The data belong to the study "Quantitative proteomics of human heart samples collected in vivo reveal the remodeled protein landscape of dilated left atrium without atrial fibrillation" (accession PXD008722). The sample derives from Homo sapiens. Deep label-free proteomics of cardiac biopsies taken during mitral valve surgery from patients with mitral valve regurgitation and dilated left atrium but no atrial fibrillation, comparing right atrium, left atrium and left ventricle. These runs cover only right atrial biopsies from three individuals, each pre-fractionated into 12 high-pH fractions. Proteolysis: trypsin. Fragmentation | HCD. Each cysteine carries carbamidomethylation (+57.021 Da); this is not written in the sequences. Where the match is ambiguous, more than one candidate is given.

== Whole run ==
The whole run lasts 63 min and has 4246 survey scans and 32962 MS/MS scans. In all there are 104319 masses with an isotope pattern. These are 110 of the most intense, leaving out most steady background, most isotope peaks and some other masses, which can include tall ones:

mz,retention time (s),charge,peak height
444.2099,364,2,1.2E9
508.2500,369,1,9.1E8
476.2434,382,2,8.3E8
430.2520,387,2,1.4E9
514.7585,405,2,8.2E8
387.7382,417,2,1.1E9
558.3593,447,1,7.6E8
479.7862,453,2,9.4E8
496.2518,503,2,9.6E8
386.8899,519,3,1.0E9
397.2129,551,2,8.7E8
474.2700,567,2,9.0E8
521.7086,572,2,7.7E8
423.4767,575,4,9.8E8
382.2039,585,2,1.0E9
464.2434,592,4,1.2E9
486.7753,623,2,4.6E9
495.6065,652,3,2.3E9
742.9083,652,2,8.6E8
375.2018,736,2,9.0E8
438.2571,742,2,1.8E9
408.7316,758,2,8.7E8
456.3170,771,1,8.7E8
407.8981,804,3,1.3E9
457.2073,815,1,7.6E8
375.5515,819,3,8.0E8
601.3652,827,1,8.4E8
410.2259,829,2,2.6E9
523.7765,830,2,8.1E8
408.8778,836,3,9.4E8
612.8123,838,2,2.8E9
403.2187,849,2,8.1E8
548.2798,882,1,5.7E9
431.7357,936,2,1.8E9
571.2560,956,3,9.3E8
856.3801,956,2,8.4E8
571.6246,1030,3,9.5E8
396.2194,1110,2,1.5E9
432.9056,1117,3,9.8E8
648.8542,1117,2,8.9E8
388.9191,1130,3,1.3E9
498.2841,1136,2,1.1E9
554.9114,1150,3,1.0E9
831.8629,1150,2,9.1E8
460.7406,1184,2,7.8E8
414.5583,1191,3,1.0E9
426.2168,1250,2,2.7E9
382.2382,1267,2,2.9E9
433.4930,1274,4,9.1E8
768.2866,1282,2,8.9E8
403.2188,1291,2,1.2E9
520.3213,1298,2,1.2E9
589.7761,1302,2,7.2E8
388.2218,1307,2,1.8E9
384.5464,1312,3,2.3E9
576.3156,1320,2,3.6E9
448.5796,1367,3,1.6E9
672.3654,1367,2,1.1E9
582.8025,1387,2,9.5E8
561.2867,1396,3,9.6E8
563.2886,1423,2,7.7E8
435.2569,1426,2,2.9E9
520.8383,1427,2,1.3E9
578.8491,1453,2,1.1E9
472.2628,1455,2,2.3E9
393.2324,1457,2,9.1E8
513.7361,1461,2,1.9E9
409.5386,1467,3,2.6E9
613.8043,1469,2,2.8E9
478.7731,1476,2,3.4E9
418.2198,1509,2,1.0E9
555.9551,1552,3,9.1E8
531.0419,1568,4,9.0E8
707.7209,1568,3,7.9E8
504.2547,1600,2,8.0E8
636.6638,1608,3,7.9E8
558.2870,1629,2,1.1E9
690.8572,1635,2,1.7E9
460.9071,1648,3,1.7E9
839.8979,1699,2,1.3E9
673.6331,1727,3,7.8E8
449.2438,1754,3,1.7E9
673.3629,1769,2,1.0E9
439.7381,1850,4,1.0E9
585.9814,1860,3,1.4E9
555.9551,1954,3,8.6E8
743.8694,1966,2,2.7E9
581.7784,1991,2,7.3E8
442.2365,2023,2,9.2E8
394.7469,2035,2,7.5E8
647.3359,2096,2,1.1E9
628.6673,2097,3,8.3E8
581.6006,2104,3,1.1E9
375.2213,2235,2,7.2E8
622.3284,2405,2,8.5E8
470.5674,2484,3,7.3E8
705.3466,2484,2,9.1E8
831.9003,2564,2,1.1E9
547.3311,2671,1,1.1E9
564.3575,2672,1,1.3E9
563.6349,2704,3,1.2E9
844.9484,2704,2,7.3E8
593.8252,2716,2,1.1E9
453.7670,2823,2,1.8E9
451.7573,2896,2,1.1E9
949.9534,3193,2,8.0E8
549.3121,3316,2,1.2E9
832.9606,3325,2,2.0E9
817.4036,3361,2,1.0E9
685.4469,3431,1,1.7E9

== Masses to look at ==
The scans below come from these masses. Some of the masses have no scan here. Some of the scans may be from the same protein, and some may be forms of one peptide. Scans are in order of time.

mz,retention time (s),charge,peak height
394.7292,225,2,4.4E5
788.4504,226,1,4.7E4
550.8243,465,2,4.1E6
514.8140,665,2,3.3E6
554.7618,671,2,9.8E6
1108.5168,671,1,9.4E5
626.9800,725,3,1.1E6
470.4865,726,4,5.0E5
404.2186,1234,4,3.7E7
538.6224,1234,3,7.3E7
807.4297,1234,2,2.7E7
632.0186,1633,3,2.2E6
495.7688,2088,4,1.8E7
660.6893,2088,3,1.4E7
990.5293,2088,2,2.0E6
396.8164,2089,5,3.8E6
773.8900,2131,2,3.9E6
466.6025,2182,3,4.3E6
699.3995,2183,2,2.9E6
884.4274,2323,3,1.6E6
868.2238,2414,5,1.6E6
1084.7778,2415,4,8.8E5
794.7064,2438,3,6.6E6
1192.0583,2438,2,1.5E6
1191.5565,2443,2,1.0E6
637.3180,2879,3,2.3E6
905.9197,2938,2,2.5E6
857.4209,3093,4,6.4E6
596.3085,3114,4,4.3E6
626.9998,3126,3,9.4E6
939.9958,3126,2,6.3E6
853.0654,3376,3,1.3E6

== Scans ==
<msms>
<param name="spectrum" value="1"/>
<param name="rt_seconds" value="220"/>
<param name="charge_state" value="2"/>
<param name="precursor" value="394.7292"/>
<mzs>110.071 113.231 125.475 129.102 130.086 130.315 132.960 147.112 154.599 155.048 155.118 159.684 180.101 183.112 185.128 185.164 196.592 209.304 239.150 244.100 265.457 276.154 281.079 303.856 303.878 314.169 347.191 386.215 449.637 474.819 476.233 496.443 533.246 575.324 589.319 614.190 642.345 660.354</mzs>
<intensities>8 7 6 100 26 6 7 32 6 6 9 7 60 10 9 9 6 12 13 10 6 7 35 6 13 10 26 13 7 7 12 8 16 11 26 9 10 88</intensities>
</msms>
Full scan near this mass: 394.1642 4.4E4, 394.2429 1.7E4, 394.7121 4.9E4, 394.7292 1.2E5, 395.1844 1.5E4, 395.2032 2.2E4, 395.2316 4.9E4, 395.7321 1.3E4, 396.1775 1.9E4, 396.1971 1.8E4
Shortlist:
- KALEAEK, high, 99%
Source protein: Pleckstrin homology domain-containing family A member 5 (PLEKHA5, Q9HAU0)
Matched peaks:
129.102  y1-H2O
130.086  y1-NH3
147.112  y1
183.112  b2-NH3
276.154  y2
314.169  internal ALE
347.191  y3
386.215  precursor-NH3^2
476.233  y4
589.319  y5
642.345  b6
660.354  y6

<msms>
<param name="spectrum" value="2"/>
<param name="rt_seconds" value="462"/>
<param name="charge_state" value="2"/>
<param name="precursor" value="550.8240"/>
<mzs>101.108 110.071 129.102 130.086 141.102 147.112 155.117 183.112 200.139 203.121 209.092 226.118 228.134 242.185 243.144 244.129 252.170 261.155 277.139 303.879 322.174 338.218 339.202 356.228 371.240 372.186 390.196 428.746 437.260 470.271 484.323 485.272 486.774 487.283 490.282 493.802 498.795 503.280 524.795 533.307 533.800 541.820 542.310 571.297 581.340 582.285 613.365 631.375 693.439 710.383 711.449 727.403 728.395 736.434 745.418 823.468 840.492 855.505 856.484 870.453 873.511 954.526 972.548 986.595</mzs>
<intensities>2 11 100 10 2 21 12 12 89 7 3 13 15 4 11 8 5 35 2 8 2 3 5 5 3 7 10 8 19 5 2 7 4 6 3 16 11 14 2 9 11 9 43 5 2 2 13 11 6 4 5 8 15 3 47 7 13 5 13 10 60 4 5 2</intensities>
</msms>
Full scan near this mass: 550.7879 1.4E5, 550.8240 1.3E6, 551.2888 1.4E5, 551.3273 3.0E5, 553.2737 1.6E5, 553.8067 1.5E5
Shortlist:
- NLKNKIENK, low, 50%
- NLKNKLENK, low, 50%
Mass alone cannot separate the I and L versions.
Source protein: PRA1 family protein 2 (PRAF2, O60831) (or a close relative)
Matched peaks, taking the likeliest candidate:
101.108  imm. K
129.102  y1-H2O
130.086  y1-NH3
147.112  y1
200.139  a2
228.134  b2
242.185  internal LK
243.144  y2-H2O
244.129  y2-NH3
261.155  y2
338.218  b3-H2O
339.202  b3-NH3
356.228  b3
371.240  internal KNK
372.186  y3-H2O
390.196  y3
428.746  y7-NH3^2
437.260  y7^2
470.271  b4
484.323  internal LKNK
485.272  y4-H2O
493.802  y8^2
503.280  y4
541.820  precursor-H2O^2
542.310  precursor-NH3^2
581.340  b5-NH3
613.365  y5-H2O
631.375  y5
693.439  b6-H2O
711.449  b6
727.403  y6-H2O
728.395  y6-NH3
745.418  y6
823.468  b7-NH3
840.492  b7
855.505  y7-H2O
856.484  y7-NH3
873.511  y7
954.526  b8
986.595  y8

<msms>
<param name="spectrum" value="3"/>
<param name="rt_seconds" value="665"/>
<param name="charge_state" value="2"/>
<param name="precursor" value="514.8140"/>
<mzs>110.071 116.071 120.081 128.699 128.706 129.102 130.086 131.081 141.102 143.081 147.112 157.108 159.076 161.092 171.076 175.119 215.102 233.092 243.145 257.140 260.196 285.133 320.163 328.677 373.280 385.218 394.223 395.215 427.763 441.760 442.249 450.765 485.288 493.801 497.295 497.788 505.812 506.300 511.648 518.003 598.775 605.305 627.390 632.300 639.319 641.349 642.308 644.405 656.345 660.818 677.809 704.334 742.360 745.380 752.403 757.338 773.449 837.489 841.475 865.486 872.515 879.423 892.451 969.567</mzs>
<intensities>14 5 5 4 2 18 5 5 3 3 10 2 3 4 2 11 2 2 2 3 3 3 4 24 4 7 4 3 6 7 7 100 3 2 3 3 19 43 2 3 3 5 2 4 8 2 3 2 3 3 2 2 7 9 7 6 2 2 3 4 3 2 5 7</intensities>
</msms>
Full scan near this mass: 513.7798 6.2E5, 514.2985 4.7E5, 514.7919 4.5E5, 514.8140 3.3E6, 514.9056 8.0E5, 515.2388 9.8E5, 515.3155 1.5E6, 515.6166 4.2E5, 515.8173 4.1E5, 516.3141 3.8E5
Shortlist:
- RVERDILK, high, 99%
Source protein: Lamina-associated polypeptide 2, isoforms beta/gamma (TMPO, P42167)
Matched peaks:
129.102  y1-H2O
130.086  y1-NH3
147.112  y1
260.196  y2
320.163  b5-NH3^2
328.677  b5^2
373.280  y3
385.218  b3
441.760  b7^2
505.812  precursor-H2O^2
506.300  precursor-NH3^2
639.319  b5-NH3
644.405  y5
656.345  b5
752.403  b6-NH3
773.449  y6
865.486  b7-NH3
872.515  y7

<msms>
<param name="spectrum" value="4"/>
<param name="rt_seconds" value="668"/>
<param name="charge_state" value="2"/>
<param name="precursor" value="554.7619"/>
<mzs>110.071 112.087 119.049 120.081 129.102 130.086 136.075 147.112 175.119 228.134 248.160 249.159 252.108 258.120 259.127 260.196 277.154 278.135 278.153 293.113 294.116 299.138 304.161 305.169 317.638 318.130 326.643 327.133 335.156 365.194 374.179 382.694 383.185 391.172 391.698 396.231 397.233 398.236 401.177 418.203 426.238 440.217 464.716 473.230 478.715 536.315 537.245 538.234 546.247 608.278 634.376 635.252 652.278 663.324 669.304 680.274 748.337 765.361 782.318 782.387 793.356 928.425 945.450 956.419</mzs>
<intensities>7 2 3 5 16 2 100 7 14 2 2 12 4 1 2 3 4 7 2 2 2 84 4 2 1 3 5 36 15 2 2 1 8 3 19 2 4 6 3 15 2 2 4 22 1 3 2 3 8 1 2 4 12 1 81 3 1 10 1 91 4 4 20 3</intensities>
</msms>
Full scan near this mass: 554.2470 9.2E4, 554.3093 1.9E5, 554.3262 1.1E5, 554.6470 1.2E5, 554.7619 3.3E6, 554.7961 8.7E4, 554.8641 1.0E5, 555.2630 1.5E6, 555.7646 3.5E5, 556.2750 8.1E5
Shortlist:
- YYINHNER, high, 99%
Source protein: Pleckstrin homology domain-containing family A member 5 (PLEKHA5, Q9HAU0)
Matched peaks:
110.071  imm. H
112.087  imm. R-NH3
136.075  imm. Y
175.119  y1
228.134  internal IN
249.159  internal YI-CO
252.108  internal NH
277.154  internal YI
278.135  y4^2
299.138  a2
304.161  y2
326.643  y5-NH3^2
327.133  b2
335.156  y5^2
365.194  internal INH
382.694  y6-H2O^2
383.185  y6-NH3^2
391.698  y6^2
401.177  y3-NH3
418.203  y3
440.217  b3
464.716  y7-NH3^2
473.230  y7^2
538.234  y4-NH3
546.247  precursor-NH3^2
652.278  y5-NH3
669.304  y5
765.361  y6-NH3
782.387  y6
928.425  y7-NH3
945.450  y7

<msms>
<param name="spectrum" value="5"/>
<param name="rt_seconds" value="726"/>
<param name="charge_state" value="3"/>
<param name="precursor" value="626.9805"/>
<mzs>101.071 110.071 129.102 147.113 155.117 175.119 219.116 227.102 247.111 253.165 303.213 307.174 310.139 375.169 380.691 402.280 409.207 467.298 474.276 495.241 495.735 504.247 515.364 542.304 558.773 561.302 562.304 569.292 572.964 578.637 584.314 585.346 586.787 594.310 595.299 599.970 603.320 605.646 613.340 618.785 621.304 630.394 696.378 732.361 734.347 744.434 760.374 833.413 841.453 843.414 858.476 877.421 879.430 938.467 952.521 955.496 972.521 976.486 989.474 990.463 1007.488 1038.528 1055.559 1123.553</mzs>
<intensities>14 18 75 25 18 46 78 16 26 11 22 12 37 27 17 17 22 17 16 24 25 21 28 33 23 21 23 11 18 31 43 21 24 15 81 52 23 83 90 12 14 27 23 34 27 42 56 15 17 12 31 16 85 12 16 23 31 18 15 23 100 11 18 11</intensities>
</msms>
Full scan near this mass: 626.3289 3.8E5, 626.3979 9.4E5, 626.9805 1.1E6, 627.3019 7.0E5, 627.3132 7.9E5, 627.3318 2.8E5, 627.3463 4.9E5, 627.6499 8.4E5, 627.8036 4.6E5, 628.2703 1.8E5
Shortlist:
- LRASNAM[+15.9949]M[+15.9949]NNNDLVRK, high, 99%
Source protein: Tropomodulin-1 (TMOD1, P28289)
Matched peaks:
129.102  y1-H2O
147.113  y1
253.165  b2-NH3
303.213  y2
307.174  b6^2
380.691  b7^2
402.280  y3
515.364  y4
542.304  b5
585.346  a6
605.646  precursor-CH4SO^3
613.340  b6
621.304  precursor-NH3^3
630.394  y5
696.378  b7-CH4SO
744.434  y6
760.374  b7
841.453  y7-NH3
843.414  b8-CH4SO
858.476  y7
955.496  y8-NH3
972.521  y8
1055.559  y9-CH4SO

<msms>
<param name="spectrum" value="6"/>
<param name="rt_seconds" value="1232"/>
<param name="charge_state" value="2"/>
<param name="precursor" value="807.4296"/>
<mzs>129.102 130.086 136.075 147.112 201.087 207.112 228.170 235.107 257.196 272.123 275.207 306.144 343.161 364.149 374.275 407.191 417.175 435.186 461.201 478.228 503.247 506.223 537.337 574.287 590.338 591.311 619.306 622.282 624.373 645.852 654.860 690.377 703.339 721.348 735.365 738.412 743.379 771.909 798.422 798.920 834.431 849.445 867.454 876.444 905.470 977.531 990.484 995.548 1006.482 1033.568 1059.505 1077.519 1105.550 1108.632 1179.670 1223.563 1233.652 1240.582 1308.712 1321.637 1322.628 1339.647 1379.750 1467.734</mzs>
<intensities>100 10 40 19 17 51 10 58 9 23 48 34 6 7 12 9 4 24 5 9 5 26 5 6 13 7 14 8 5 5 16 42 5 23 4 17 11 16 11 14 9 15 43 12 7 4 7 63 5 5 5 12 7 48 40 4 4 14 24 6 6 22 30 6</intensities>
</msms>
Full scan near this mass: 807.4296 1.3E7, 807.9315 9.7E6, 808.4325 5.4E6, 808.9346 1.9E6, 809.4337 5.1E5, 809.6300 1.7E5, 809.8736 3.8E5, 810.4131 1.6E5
Shortlist:
- AYAEALKENSYVKK, high, 99%
Source protein: Tropomodulin-1 (TMOD1, P28289)
Matched peaks:
129.102  y1-H2O
130.086  y1-NH3
136.075  imm. Y
147.112  y1
201.087  internal AE
207.112  a2
228.170  internal VK
235.107  b2
257.196  y2-H2O
272.123  internal AEA
275.207  y2
306.144  b3
364.149  internal YAE
374.275  y3
407.191  a4
417.175  b4-H2O
435.186  b4
478.228  a5
506.223  b5
537.337  y4
590.338  y10^2
591.311  a6
619.306  b6
624.373  y5
645.852  y11-H2O^2
654.860  y11^2
690.377  y12^2
738.412  y6
771.909  y13^2
798.422  precursor-H2O^2
798.920  precursor-NH3^2
849.445  y7-H2O
867.454  y7
876.444  b8
977.531  y8-H2O
990.484  b9
995.548  y8
1059.505  b10-H2O
1077.519  b10
1108.632  y9
1179.670  y10
1223.563  b11-NH3
1240.582  b11
1308.712  y11
1321.637  b12-H2O
1322.628  b12-NH3
1339.647  b12
1379.750  y12
1467.734  b13

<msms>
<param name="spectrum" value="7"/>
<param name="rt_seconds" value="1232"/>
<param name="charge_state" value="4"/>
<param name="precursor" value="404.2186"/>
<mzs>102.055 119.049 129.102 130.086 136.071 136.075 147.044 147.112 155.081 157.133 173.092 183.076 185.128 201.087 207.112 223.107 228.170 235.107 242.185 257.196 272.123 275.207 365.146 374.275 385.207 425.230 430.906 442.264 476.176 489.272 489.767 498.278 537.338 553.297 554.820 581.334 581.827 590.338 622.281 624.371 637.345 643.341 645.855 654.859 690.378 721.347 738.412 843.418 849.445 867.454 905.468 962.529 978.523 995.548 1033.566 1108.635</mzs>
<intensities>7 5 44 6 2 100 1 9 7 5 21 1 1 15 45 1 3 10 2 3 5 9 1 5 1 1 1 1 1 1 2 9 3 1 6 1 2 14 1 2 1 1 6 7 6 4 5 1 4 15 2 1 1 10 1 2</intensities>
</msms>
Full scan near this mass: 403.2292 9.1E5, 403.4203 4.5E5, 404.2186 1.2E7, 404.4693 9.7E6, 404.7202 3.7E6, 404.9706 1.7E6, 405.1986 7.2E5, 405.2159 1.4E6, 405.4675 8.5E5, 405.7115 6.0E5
Same neutral mass as scan 6, at another charge and at about the same time. Recurring here: that scan's y5, y6, y7, y8, y9, y10^2, y11^2 and y12^2.
Shortlist:
- AYAEALKENSYVKK, high, 99%
Source protein: Tropomodulin-1 (TMOD1, P28289)
Matched peaks:
102.055  imm. E
129.102  y1-H2O
130.086  y1-NH3
136.075  imm. Y
147.112  y1
157.133  internal AL-CO
173.092  internal AE-CO
183.076  internal AE-H2O
185.128  internal AL
201.087  internal AE
207.112  a2
228.170  internal VK
235.107  b2
242.185  internal LK
257.196  y2-H2O
272.123  internal AEA
275.207  y2
365.146  internal NSY
374.275  y3
385.207  internal AEAL
425.230  y7-H2O^2
442.264  internal EALK
489.272  y8-H2O^2
489.767  y8-NH3^2
498.278  y8^2
537.338  y4
554.820  y9^2
581.334  y10-H2O^2
581.827  y10-NH3^2
590.338  y10^2
624.371  y5
645.855  y11-H2O^2
654.859  y11^2
690.378  y12^2
738.412  y6
849.445  y7-H2O
867.454  y7
978.523  y8-NH3
995.548  y8
1108.635  y9

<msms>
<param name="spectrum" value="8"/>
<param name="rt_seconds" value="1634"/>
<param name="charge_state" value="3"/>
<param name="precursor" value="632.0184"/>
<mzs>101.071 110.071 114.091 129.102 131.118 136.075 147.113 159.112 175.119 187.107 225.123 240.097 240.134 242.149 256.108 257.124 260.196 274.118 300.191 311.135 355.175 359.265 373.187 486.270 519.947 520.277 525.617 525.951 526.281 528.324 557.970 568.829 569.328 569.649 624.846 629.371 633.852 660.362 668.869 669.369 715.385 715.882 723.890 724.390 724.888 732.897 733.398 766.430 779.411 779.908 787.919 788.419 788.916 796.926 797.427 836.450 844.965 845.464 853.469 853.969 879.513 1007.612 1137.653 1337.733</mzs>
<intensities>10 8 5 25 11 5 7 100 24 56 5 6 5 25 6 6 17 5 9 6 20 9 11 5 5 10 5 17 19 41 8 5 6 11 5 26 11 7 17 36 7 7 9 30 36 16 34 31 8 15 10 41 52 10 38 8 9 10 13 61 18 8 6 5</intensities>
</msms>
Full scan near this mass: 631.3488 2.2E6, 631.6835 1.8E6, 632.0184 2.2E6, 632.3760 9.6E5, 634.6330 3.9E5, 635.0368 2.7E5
Shortlist:
- SVIQQAEEKLHTPQKR picked at isotope +2, high, 99%
Source protein: Palmdelphin (PALMD, Q9NP74)
Matched peaks:
101.071  imm. Q
110.071  imm. H
159.112  a2
175.119  y1
187.107  b2
242.149  internal IQ
257.124  internal QQ
300.191  b3
528.324  y4
568.829  y9^2
569.328  y9^2 13C
629.371  y5
668.869  y11^2
669.369  y11^2 13C
723.890  y12-H2O^2
724.390  y12-NH3^2
724.888  y12-NH3^2 13C
732.897  y12^2
733.398  y12^2 13C
766.430  y6
787.919  y13-H2O^2
788.419  y13-NH3^2
788.916  y13-NH3^2 13C
796.926  y13^2
797.427  y13^2 13C
853.469  y14^2
853.969  y14^2 13C
879.513  y7
1007.612  y8

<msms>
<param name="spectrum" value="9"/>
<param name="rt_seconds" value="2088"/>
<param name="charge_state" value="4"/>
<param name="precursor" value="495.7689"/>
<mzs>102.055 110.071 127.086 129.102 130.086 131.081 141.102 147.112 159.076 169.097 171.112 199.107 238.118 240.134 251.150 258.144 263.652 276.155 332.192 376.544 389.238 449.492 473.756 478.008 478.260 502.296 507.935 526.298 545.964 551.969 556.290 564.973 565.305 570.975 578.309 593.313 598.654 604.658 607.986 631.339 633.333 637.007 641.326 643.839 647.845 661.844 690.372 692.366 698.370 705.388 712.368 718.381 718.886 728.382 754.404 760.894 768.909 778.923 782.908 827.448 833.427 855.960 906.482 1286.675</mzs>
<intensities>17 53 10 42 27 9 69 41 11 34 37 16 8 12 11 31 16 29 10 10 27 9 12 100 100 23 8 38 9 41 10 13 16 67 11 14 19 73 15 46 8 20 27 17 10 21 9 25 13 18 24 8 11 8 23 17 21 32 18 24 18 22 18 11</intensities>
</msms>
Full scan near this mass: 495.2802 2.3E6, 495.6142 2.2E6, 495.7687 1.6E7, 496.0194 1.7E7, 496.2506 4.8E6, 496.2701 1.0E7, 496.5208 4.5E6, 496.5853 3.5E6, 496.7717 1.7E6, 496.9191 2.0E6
Shortlist:
- APTGPFKREELLDHLEK, high, 99%
Source protein: Tropomodulin-1 (TMOD1, P28289)
Matched peaks:
102.055  imm. E
110.071  imm. H
129.102  y1-H2O
130.086  y1-NH3
131.081  internal TG-CO
141.102  a2
147.112  y1
159.076  internal TG
169.097  b2
171.112  internal PT-CO
199.107  internal PT
251.150  internal HL
258.144  y2-H2O
263.652  y4^2
276.155  y2
389.238  y3
478.008  y16^4
478.260  y16^4 13C
526.298  y4
551.969  y13^3
570.975  y14^3
604.658  y15^3
637.007  y16^3
641.326  y5
705.388  y11^2
754.404  y6
778.923  y12^2
827.448  y13^2
855.960  y14^2
906.482  y15^2

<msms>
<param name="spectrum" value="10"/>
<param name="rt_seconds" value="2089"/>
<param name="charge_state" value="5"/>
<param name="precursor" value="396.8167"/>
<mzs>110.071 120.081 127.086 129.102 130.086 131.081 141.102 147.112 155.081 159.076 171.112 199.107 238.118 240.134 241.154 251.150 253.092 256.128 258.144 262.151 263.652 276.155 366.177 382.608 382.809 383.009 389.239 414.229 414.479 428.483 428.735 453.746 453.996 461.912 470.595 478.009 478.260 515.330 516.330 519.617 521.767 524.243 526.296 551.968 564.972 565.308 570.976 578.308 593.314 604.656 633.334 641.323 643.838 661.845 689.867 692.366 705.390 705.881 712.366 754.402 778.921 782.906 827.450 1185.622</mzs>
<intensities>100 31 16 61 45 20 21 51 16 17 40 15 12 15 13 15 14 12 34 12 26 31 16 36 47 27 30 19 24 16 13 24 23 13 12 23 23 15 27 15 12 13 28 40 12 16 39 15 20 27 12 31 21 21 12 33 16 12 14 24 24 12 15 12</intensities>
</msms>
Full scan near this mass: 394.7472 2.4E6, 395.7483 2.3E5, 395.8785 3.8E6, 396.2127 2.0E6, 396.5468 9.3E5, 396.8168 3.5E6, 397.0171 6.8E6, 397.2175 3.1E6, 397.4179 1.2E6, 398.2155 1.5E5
Same neutral mass as scan 9, at another charge and at about the same time. Shared peaks include that scan's y5, y6, y11^2, y12^2, y13^2, y13^3, y14^3 and y15^3.
Shortlist:
- APTGPFKREELLDHLEK, high, 99%
Source protein: Tropomodulin-1 (TMOD1, P28289)
Matched peaks:
110.071  imm. H
120.081  imm. F
127.086  internal GP-CO
129.102  y1-H2O
130.086  y1-NH3
131.081  internal TG-CO
141.102  a2
147.112  y1
155.081  internal GP
159.076  internal TG
171.112  internal PT-CO
199.107  internal PT
238.118  internal PTG-H2O
251.150  internal HL
253.092  internal DH
256.128  internal PTG
258.144  y2-H2O
263.652  y4^2
276.155  y2
366.177  internal LDH
382.608  y16^5
382.809  y16^5 13C
383.009  y16^5 13C2
389.239  y3
470.595  y11^3
519.617  y12^3
526.296  y4
551.968  y13^3
570.976  y14^3
604.656  y15^3
641.323  y5
705.390  y11^2
754.402  y6
778.921  y12^2
827.450  y13^2

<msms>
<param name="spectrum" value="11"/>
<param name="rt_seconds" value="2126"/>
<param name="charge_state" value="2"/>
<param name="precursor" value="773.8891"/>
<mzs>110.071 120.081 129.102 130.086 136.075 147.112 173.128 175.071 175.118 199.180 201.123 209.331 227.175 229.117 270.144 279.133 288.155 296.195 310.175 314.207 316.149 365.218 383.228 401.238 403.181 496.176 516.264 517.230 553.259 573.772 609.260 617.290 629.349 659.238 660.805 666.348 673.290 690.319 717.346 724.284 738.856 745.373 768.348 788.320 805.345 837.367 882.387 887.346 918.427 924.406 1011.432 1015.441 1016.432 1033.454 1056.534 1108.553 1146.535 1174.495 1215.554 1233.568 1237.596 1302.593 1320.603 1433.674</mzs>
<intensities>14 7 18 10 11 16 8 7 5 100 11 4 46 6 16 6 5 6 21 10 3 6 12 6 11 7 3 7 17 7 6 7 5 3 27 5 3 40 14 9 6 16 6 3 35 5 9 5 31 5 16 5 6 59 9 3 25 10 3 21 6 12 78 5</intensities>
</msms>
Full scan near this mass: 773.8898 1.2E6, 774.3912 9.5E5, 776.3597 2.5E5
Shortlist: no confident match

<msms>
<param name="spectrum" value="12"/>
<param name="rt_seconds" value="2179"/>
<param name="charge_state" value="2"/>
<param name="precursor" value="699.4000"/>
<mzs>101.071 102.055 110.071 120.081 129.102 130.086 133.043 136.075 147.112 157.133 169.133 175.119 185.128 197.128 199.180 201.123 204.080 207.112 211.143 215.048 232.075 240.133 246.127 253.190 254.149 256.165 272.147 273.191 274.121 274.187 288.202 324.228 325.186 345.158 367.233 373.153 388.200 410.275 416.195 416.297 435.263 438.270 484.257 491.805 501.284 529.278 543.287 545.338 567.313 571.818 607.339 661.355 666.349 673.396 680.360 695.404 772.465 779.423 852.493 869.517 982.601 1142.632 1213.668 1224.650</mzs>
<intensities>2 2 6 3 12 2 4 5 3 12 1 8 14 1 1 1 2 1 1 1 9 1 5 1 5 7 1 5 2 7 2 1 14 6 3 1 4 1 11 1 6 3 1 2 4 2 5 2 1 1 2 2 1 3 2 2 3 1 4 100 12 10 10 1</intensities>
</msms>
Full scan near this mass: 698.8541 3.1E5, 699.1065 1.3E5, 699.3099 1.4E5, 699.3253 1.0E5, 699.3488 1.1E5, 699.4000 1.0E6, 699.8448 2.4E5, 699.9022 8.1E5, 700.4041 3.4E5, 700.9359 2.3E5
Shortlist:
- ALACIPVQELKR, high, 99%
Source protein: Peptide-N(4)-(N-acetyl-beta-glucosaminyl)asparagine amidase (NGLY1, Q96IV0)
Matched peaks:
101.071  imm. Q
102.055  imm. E
133.043  imm. C(cam)
157.133  a2
169.133  internal PV-CO
175.119  y1
185.128  b2
197.128  internal PV
204.080  internal AC-CO
211.143  internal IP
232.075  internal AC
246.127  internal CI-CO
256.165  b3
274.121  internal CI
325.186  internal PVQ
345.158  internal LAC
388.200  a4
416.195  b4
416.297  y3
435.263  y7^2
438.270  internal IPVQ
491.805  y8^2
501.284  a5
529.278  b5
545.338  y4
567.313  internal PVQEL
571.818  y9^2
607.339  y10^2
673.396  y5
695.404  internal PVQELK
772.465  y6
852.493  y7-NH3
869.517  y7
982.601  y8
1142.632  y9
1213.668  y10

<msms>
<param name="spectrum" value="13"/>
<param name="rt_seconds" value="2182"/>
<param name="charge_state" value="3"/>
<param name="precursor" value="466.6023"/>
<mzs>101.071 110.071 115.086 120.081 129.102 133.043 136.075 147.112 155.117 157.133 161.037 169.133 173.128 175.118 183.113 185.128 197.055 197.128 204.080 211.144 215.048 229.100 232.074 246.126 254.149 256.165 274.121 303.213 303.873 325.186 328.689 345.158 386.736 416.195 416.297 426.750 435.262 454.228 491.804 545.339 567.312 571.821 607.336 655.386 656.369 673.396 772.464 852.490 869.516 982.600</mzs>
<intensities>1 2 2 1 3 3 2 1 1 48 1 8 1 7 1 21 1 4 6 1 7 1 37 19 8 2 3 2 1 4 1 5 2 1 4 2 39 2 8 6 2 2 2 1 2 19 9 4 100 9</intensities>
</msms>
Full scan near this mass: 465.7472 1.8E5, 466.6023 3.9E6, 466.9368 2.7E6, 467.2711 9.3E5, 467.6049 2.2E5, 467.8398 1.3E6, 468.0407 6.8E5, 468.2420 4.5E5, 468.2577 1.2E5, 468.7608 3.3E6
The same neutral mass as scan 12, at another charge and at about the same time. Recurring here: that scan's y5, y6, y7, y7^2, y8, y8^2, y9^2 and y10^2.
Shortlist:
- ALACIPVQELKR, high, 99%
Source protein: Peptide-N(4)-(N-acetyl-beta-glucosaminyl)asparagine amidase (NGLY1, Q96IV0)
Matched peaks:
101.071  imm. Q
133.043  imm. C(cam)
157.133  a2
169.133  internal PV-CO
175.118  y1
185.128  b2
197.128  internal PV
204.080  internal AC-CO
211.144  internal IP
232.074  internal AC
246.126  internal CI-CO
256.165  b3
274.121  internal CI
303.213  y2
325.186  internal PVQ
328.689  y5-NH3^2
345.158  internal LAC
386.736  y6^2
416.195  b4
416.297  y3
426.750  y7-NH3^2
435.262  y7^2
454.228  internal PVQE
491.804  y8^2
545.339  y4
567.312  internal PVQEL
571.821  y9^2
607.336  y10^2
655.386  y5-H2O
656.369  y5-NH3
673.396  y5
772.464  y6
852.490  y7-NH3
869.516  y7
982.600  y8

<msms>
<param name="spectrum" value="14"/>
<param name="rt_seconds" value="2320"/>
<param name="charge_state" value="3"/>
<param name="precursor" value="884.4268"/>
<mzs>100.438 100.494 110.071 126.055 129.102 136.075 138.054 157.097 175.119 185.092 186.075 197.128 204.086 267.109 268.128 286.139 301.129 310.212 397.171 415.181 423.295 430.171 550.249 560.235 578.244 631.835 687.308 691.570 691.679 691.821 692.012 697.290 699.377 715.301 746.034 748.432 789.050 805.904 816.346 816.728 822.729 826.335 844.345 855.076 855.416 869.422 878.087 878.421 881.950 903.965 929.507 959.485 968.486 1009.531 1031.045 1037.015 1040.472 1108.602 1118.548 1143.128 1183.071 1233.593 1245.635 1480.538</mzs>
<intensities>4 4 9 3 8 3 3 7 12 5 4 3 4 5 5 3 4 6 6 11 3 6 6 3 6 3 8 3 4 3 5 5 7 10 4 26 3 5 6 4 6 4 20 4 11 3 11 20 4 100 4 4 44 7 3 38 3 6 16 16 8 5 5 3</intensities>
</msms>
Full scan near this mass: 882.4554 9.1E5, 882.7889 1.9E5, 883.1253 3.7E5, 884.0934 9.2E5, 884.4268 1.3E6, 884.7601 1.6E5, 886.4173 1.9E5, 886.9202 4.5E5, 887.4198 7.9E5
Shortlist:
- SPTEYHEPVYANPFYRPTTPQR picked at isotope +1, fairly high, 90%
Source protein: Palmdelphin (PALMD, Q9NP74)
Matched peaks:
110.071  imm. H
136.075  imm. Y
157.097  a2
175.119  y1
185.092  b2
197.128  internal PV
267.109  internal HE
268.128  b3-H2O
286.139  b3
301.129  internal YH
397.171  b4-H2O
415.181  b4
430.171  internal EYH
550.249  a5
560.235  b5-H2O
578.244  b5
631.835  y10^2
687.308  a6
697.290  b6-H2O
699.377  y6
715.301  b6
789.050  y19^3
805.904  y13^2
816.346  a7
822.729  y20^3
826.335  b7-H2O
844.345  b7
855.076  y21^3
855.416  y21^3 13C
878.087  precursor-H2O^3
878.421  precursor-NH3^3
903.965  y15^2
959.485  y16-H2O^2
968.486  y16^2
1037.015  y17^2
1040.472  b9
1118.548  y18^2
1183.071  y19^2
1233.593  y20^2
1245.635  y10-NH3

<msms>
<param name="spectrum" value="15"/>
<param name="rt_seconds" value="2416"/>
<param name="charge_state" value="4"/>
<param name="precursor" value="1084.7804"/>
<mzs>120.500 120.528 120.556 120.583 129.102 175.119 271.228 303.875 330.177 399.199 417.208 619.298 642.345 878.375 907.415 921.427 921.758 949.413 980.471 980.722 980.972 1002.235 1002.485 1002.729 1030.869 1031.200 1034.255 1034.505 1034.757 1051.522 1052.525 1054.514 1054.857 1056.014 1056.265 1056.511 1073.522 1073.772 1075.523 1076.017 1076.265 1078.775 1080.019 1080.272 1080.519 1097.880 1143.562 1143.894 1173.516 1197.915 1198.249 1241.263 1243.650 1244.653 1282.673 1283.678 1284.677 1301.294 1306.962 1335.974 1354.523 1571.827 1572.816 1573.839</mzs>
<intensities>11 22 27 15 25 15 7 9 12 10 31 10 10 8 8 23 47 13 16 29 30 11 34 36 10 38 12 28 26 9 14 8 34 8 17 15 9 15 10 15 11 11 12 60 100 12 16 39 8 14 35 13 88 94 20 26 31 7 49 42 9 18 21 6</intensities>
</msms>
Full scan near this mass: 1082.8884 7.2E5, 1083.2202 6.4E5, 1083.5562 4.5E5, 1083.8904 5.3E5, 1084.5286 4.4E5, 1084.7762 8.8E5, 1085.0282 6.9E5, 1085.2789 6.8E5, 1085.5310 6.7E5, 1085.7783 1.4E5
Shortlist:
- NSKSPTEYHEPVYANPFYRPTTPQRETVTPGPNFQER picked at isotope +1, low, 55%
- none of these, low, 45%
Source protein: Palmdelphin (PALMD, Q9NP74), if the peptide is right
Matched peaks:
175.119  y1
330.177  b3
399.199  b4-H2O
417.208  b4
907.415  b8
1002.235  y34^4
1002.485  y34^4 13C
1002.729  y34^4 13C2
1034.255  y35^4
1034.505  y35^4 13C
1034.757  y35^4 13C2
1054.857  y27^3
1056.014  y36^4
1056.265  y36^4 13C
1056.511  y36^4 13C2
1080.019  precursor-H2O^4
1080.272  precursor-NH3^4
1080.519  precursor-NH3^4 13C
1097.880  y28^3
1143.562  y29^3
1143.894  y29^3 13C
1173.516  b10
1197.915  y30^3
1198.249  y30^3 13C
1306.962  y33^3
1335.974  y34^3

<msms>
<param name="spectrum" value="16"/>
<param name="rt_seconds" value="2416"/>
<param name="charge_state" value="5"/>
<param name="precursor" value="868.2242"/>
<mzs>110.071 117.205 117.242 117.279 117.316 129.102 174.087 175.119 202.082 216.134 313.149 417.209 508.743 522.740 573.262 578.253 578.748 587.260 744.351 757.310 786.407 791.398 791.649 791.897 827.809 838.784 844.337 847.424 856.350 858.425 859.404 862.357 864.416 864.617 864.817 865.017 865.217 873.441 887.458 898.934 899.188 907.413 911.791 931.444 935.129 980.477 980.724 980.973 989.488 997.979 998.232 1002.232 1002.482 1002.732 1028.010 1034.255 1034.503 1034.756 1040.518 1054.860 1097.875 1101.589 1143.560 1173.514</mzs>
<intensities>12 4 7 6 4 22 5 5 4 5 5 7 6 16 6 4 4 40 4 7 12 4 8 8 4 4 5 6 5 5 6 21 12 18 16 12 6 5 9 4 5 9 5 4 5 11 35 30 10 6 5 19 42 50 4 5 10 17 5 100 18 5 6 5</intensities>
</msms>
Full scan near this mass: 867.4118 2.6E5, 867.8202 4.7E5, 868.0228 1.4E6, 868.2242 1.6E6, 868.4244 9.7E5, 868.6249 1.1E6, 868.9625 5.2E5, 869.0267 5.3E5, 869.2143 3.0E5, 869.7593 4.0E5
Shortlist:
- NSKSPTEYHEPVYANPFYRPTTPQRETVTPGPNFQER picked at isotope +2, fairly high, 90%
Source protein: Palmdelphin (PALMD, Q9NP74)
Matched peaks:
110.071  imm. H
174.087  a2
175.119  y1
202.082  b2
313.149  b3-NH3
417.209  b4
522.740  b9^2
573.262  b15^3
578.253  b10-H2O^2
578.748  b10-NH3^2
587.260  b10^2
744.351  b7
757.310  internal PTEYHE
864.416  precursor-NH3^5
864.617  precursor-NH3^5 13C
864.817  precursor-NH3^5 13C2
865.017  precursor-NH3^5 13C3
873.441  y22^3
907.413  b8
935.129  y24^3
989.488  y25^3
1028.010  y18^2
1054.860  y27^3
1097.875  y28^3
1143.560  y29^3
1173.514  b10

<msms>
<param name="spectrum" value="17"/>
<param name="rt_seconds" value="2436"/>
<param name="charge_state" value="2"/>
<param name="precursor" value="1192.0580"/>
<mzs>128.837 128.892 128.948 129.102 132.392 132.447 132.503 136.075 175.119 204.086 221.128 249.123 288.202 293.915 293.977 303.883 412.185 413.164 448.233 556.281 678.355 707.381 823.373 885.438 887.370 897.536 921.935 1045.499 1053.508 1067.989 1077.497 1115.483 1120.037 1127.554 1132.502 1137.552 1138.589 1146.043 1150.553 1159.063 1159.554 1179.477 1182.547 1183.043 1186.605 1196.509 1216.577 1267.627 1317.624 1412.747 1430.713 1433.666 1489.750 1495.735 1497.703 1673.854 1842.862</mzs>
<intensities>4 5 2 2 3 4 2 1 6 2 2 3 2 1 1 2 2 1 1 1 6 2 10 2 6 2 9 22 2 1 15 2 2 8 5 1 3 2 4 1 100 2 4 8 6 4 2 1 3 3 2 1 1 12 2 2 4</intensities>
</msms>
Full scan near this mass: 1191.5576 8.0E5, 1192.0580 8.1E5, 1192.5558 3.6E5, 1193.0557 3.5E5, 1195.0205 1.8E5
Shortlist:
- LDGNRISETSLPPDM[+15.9949]YECLR picked at isotope +1, fairly high, 90%
Source protein: Lumican (LUM, P51884)
Matched peaks:
136.075  imm. Y
175.119  y1
288.202  y2
448.233  y3
556.281  b5
823.373  y6-CH4SO
885.438  b8
887.370  y6
1045.499  y18-CH4SO^2
1077.497  y18^2
1132.502  y9-CH4SO
1159.554  precursor-CH4SO^2
1179.477  y9-NH3
1182.547  precursor-H2O^2
1183.043  precursor-NH3^2
1186.605  b11
1196.509  y9
1433.666  y12-CH4SO
1495.735  b14

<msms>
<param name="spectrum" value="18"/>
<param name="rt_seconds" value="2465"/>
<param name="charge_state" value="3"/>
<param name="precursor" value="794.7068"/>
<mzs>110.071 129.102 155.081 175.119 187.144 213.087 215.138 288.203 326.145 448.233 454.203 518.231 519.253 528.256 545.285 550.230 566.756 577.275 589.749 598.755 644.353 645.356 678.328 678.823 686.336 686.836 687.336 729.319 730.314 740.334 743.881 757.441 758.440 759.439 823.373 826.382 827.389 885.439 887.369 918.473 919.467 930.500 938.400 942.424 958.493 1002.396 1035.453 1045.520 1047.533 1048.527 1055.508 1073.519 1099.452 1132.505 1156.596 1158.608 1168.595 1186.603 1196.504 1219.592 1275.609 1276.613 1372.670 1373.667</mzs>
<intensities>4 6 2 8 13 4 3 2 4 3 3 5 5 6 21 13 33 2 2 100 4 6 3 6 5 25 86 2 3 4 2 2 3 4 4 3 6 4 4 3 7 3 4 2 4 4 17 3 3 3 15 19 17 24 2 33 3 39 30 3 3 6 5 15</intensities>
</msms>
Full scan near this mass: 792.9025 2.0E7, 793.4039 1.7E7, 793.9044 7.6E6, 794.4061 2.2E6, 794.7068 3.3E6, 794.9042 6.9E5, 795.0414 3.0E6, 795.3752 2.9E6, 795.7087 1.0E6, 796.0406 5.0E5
Shortlist:
- LDGNRISETSLPPDM[+15.9949]YECLR, high, 99%
Source protein: Lumican (LUM, P51884)
Matched peaks:
175.119  y1
213.087  internal PD
288.203  y2
448.233  y3
518.231  y8-CH4SO^2
528.256  b10-H2O^2
550.230  y8^2
566.756  y9-CH4SO^2
577.275  y4
589.749  y9-H2O^2
598.755  y9^2
740.334  y5
823.373  y6-CH4SO
885.439  b8
887.369  y6
938.400  y7-CH4SO
1002.396  y7
1035.453  y8-CH4SO
1045.520  a10
1055.508  b10-H2O
1073.519  b10
1099.452  y8
1132.505  y9-CH4SO
1158.608  a11
1168.595  b11-H2O
1186.603  b11
1196.504  y9

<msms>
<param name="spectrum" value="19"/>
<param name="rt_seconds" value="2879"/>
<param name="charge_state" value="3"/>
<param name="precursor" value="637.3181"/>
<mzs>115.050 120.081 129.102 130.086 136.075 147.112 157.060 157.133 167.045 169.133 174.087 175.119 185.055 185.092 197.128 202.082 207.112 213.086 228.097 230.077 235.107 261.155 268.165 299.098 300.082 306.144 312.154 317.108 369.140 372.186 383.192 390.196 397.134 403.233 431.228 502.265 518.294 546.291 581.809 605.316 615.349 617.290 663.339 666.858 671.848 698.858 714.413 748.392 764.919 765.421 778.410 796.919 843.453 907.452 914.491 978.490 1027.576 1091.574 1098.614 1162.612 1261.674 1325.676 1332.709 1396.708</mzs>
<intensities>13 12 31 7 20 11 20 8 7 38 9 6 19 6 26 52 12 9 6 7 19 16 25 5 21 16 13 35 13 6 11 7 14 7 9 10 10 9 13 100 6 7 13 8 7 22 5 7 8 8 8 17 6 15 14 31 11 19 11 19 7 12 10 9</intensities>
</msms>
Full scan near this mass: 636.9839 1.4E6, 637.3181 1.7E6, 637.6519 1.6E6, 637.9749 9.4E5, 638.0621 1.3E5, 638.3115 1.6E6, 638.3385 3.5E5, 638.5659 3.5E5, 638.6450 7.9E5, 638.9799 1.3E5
Shortlist:
- SNDPVAYALAEM[+15.9949]LKENK picked at isotope +1, high, 99%
Source protein: Tropomodulin-1 (TMOD1, P28289)
Matched peaks:
129.102  y1-H2O
130.086  y1-NH3
136.075  imm. Y
147.112  y1
169.133  internal PV-CO
174.087  a2
185.055  b2-NH3
185.092  internal DP-CO
197.128  internal PV
202.082  b2
207.112  internal AY-CO
213.086  internal DP
230.077  internal ND
235.107  internal AY
261.155  y2
268.165  internal PVA
299.098  b3-H2O
300.082  b3-NH3
306.144  internal AYA
312.154  internal DPV
317.108  b3
372.186  y3-H2O
383.192  internal DPVA
390.196  y3
397.134  b4-NH3
431.228  internal PVAY
502.265  internal PVAYA
518.294  y4
546.291  y9^2
581.809  y10^2
615.349  internal PVAYAL
663.339  y11^2
666.858  y12-CH4SO^2
698.858  y12^2
714.413  y6-CH4SO
748.392  y13^2
764.919  y14-CH4SO^2
765.421  y14-CH4SO^2 13C
778.410  y6
796.919  y14^2
843.453  y7-CH4SO
907.452  y7
914.491  y8-CH4SO
978.490  y8
1027.576  y9-CH4SO
1091.574  y9
1098.614  y10-CH4SO
1162.612  y10
1261.674  y11-CH4SO
1325.676  y11
1332.709  y12-CH4SO
1396.708  y12

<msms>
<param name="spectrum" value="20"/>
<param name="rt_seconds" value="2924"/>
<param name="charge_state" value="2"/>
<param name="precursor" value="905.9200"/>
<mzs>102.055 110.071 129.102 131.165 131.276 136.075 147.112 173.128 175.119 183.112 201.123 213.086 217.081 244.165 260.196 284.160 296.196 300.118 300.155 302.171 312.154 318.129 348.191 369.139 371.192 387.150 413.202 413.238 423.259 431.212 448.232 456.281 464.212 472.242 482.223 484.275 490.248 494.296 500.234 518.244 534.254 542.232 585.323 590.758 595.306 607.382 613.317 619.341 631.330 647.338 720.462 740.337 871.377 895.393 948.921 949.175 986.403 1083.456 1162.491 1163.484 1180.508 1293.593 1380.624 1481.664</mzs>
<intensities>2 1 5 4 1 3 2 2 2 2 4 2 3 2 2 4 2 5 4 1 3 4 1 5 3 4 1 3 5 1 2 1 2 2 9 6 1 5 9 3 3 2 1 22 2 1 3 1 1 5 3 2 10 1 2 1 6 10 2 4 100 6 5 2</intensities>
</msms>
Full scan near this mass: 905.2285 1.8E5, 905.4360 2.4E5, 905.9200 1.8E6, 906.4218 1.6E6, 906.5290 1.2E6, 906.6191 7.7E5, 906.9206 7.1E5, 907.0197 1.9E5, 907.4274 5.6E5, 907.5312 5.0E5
Relative to scan 18, this peptide measures about 571.27 Da lighter. The peaks in common include that scan's y1, y3 and y5.
Shortlist:
- ISETSLPPDMYECLR, high, 99%
Source protein: Lumican (LUM, P51884)
Matched peaks:
102.055  imm. E
136.075  imm. Y
173.128  a2
175.119  y1
183.112  b2-H2O
201.123  b2
213.086  internal PD
217.081  internal SE
300.118  internal SET-H2O
302.171  a3
312.154  b3-H2O
318.129  internal SET
413.202  b4-H2O
431.212  b4
448.232  y3
490.248  a5
500.234  b5-H2O
518.244  b5
542.232  y8^2
590.758  y9^2
613.317  b6-H2O
631.330  b6
740.337  y5
871.377  y6
986.403  y7
1083.456  y8
1162.491  y9-H2O
1163.484  y9-NH3
1180.508  y9
1293.593  y10
1380.624  y11
1481.664  y12

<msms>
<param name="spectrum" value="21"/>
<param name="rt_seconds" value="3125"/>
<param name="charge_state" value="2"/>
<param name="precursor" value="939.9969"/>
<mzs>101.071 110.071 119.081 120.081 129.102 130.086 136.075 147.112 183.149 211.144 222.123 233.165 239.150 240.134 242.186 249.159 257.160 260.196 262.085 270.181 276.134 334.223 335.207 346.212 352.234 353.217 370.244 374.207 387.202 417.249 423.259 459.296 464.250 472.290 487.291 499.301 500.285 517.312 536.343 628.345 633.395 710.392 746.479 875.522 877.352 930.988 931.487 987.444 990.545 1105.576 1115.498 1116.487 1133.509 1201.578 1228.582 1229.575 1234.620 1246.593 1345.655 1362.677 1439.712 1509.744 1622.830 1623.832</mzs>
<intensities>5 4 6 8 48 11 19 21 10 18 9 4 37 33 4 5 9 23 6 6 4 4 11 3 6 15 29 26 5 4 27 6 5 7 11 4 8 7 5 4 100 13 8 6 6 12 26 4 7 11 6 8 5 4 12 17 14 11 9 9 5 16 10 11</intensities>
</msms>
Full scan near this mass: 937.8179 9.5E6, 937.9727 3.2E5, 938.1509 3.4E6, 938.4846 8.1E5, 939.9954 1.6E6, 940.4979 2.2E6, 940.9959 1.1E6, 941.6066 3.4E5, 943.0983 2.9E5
Shortlist:
- QKLFQEDDEIPLYLK, high, 99%
Source protein: Cytochrome c oxidase subunit 7A2, mitochondrial (COX7A2, P14406)
Matched peaks:
101.071  a1
120.081  imm. F
129.102  y1-H2O
130.086  y1-NH3
136.075  imm. Y
147.112  y1
183.149  internal IP-CO
211.144  internal IP
239.150  b2-H2O
240.134  b2-NH3
242.186  y2-H2O
257.160  b2
260.196  y2
276.134  internal FQ
352.234  b3-H2O
353.217  b3-NH3
370.244  b3
374.207  internal PLY
423.259  y3
487.291  internal IPLY
499.301  b4-H2O
500.285  b4-NH3
517.312  b4
536.343  y4
628.345  b5-NH3
633.395  y5
746.479  y6
875.522  y7
930.988  precursor-H2O^2
931.487  precursor-NH3^2
987.444  b8-NH3
990.545  y8
1105.576  y9
1115.498  b9-H2O
1116.487  b9-NH3
1133.509  b9
1228.582  b10-H2O
1229.575  b10-NH3
1234.620  y10
1246.593  b10
1345.655  y11-NH3
1362.677  y11
1439.712  b12-NH3
1509.744  y12
1622.830  y13
1623.832  y13 13C

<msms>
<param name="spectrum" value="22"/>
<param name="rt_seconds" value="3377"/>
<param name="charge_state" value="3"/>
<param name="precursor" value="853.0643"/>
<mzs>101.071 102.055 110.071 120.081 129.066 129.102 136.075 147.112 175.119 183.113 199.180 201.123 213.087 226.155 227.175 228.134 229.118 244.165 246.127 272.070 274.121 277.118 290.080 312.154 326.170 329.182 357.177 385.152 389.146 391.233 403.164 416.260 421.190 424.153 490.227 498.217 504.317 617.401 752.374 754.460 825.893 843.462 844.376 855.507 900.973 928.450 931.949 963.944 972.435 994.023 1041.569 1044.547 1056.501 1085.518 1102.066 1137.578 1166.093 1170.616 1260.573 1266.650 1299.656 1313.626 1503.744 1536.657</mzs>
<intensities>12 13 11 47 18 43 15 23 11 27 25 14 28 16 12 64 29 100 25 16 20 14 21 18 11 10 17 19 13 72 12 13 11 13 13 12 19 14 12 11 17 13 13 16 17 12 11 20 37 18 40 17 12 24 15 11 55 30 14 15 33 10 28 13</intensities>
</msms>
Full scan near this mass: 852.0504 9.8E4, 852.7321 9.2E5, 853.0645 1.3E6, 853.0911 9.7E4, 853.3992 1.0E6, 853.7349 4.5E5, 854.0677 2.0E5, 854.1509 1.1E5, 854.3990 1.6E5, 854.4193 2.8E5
Shortlist:
- GAVECLFEM[+15.9949]GFEEGETHLIFPK picked at isotope +1, high, 99%
Source protein: Peptide-N(4)-(N-acetyl-beta-glucosaminyl)asparagine amidase (NGLY1, Q96IV0)
Matched peaks:
101.071  a2
102.055  imm. E
110.071  imm. H
120.081  imm. F
129.066  b2
129.102  y1-H2O
147.112  y1
199.180  internal LI-CO
201.123  internal VE-CO
226.155  y2-H2O
227.175  internal LI
228.134  b3
229.118  internal VE
244.165  y2
246.127  internal CL-CO
272.070  internal EC-H2O
274.121  internal CL
277.118  internal FE
290.080  internal EC
329.182  a4
357.177  b4
385.152  internal ECL-H2O
389.146  internal VEC
391.233  y3
403.164  internal ECL
421.190  internal CLF
424.153  internal FEM[+15.9949]
504.317  y4
617.401  y5
752.374  y13^2
754.460  y6
825.893  y14^2
855.507  y7
931.949  y16-CH4SO^2
963.944  y16^2
1041.569  y9
1170.616  y10
1299.656  y11
1503.744  y13

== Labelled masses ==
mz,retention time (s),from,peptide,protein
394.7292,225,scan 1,KALEAEK,PLEKHA5
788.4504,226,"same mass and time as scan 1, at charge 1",KALEAEK,PLEKHA5
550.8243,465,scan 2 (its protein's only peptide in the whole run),NLKNKIENK (I or L uncertain),PRAF2 (or a close relative) (rests on one peptide)
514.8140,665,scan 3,RVERDILK,TMPO
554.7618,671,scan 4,YYINHNER,PLEKHA5
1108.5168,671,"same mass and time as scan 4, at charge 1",YYINHNER,PLEKHA5
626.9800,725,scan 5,LRASNAM[+15.9949]M[+15.9949]NNNDLVRK,TMOD1
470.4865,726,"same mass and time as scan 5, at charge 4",LRASNAM[+15.9949]M[+15.9949]NNNDLVRK,TMOD1
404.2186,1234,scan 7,AYAEALKENSYVKK,TMOD1
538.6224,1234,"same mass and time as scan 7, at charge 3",AYAEALKENSYVKK,TMOD1
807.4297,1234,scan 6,AYAEALKENSYVKK,TMOD1
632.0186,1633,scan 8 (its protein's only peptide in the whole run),SVIQQAEEKLHTPQKR picked at isotope +2,PALMD (rests on one peptide)
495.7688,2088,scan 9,APTGPFKREELLDHLEK,TMOD1
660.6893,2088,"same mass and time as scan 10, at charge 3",APTGPFKREELLDHLEK,TMOD1
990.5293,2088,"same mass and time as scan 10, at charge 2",APTGPFKREELLDHLEK,TMOD1
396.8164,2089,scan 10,APTGPFKREELLDHLEK,TMOD1
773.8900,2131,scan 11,unassigned,-
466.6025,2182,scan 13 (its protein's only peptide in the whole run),ALACIPVQELKR,NGLY1 (rests on one peptide)
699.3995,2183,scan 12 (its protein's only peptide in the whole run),ALACIPVQELKR,NGLY1 (rests on one peptide)
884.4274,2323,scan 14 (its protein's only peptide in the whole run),SPTEYHEPVYANPFYRPTTPQR picked at isotope +1,PALMD (rests on one peptide)
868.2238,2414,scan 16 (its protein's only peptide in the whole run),NSKSPTEYHEPVYANPFYRPTTPQRETVTPGPNFQER picked at isotope +2,PALMD (rests on one peptide)
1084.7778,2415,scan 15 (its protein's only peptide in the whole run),NSKSPTEYHEPVYANPFYRPTTPQRETVTPGPNFQER picked at isotope +1 (uncertain),"PALMD, if the peptide is right (rests on one peptide)"
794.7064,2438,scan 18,LDGNRISETSLPPDM[+15.9949]YECLR,LUM
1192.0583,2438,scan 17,LDGNRISETSLPPDM[+15.9949]YECLR picked at isotope +1,LUM
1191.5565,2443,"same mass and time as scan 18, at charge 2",LDGNRISETSLPPDM[+15.9949]YECLR,LUM
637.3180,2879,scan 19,SNDPVAYALAEM[+15.9949]LKENK picked at isotope +1,TMOD1
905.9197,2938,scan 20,ISETSLPPDMYECLR,LUM
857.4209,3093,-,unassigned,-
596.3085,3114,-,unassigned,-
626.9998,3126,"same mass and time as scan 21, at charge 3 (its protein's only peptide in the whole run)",QKLFQEDDEIPLYLK,COX7A2 (rests on one peptide)
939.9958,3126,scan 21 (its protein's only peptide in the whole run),QKLFQEDDEIPLYLK,COX7A2 (rests on one peptide)
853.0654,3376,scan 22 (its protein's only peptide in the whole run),GAVECLFEM[+15.9949]GFEEGETHLIFPK picked at isotope +1,NGLY1 (rests on one peptide)

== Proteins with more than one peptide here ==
- Scans 1 and 4: 2 peptides of Pleckstrin homology domain-containing family A member 5 (PLEKHA5, Q9HAU0). These scans cover residues 73-80 and 320-326 of its 1116 residues.
- Scans 5, 6, 7, 9, 10 and 19: 4 peptides of Tropomodulin-1 (TMOD1, P28289). These scans cover residues 57-73, 215-228, 236-252 and 326-341 of its 359 residues.
- Scans 8, 14 and 16: 3 peptides of Palmdelphin (PALMD, Q9NP74). These scans cover residues 250-286 and 331-346 of its 551 residues. Scan 15 may belong here too.
- Scans 12, 13 and 22: 2 peptides of Peptide-N(4)-(N-acetyl-beta-glucosaminyl)asparagine amidase (NGLY1, Q96IV0). These scans cover residues 70-91 and 194-205 of its 654 residues.
- Scans 17, 18 and 20: 2 peptides of Lumican (LUM, P51884). These scans cover residues 311-330 of its 338 residues.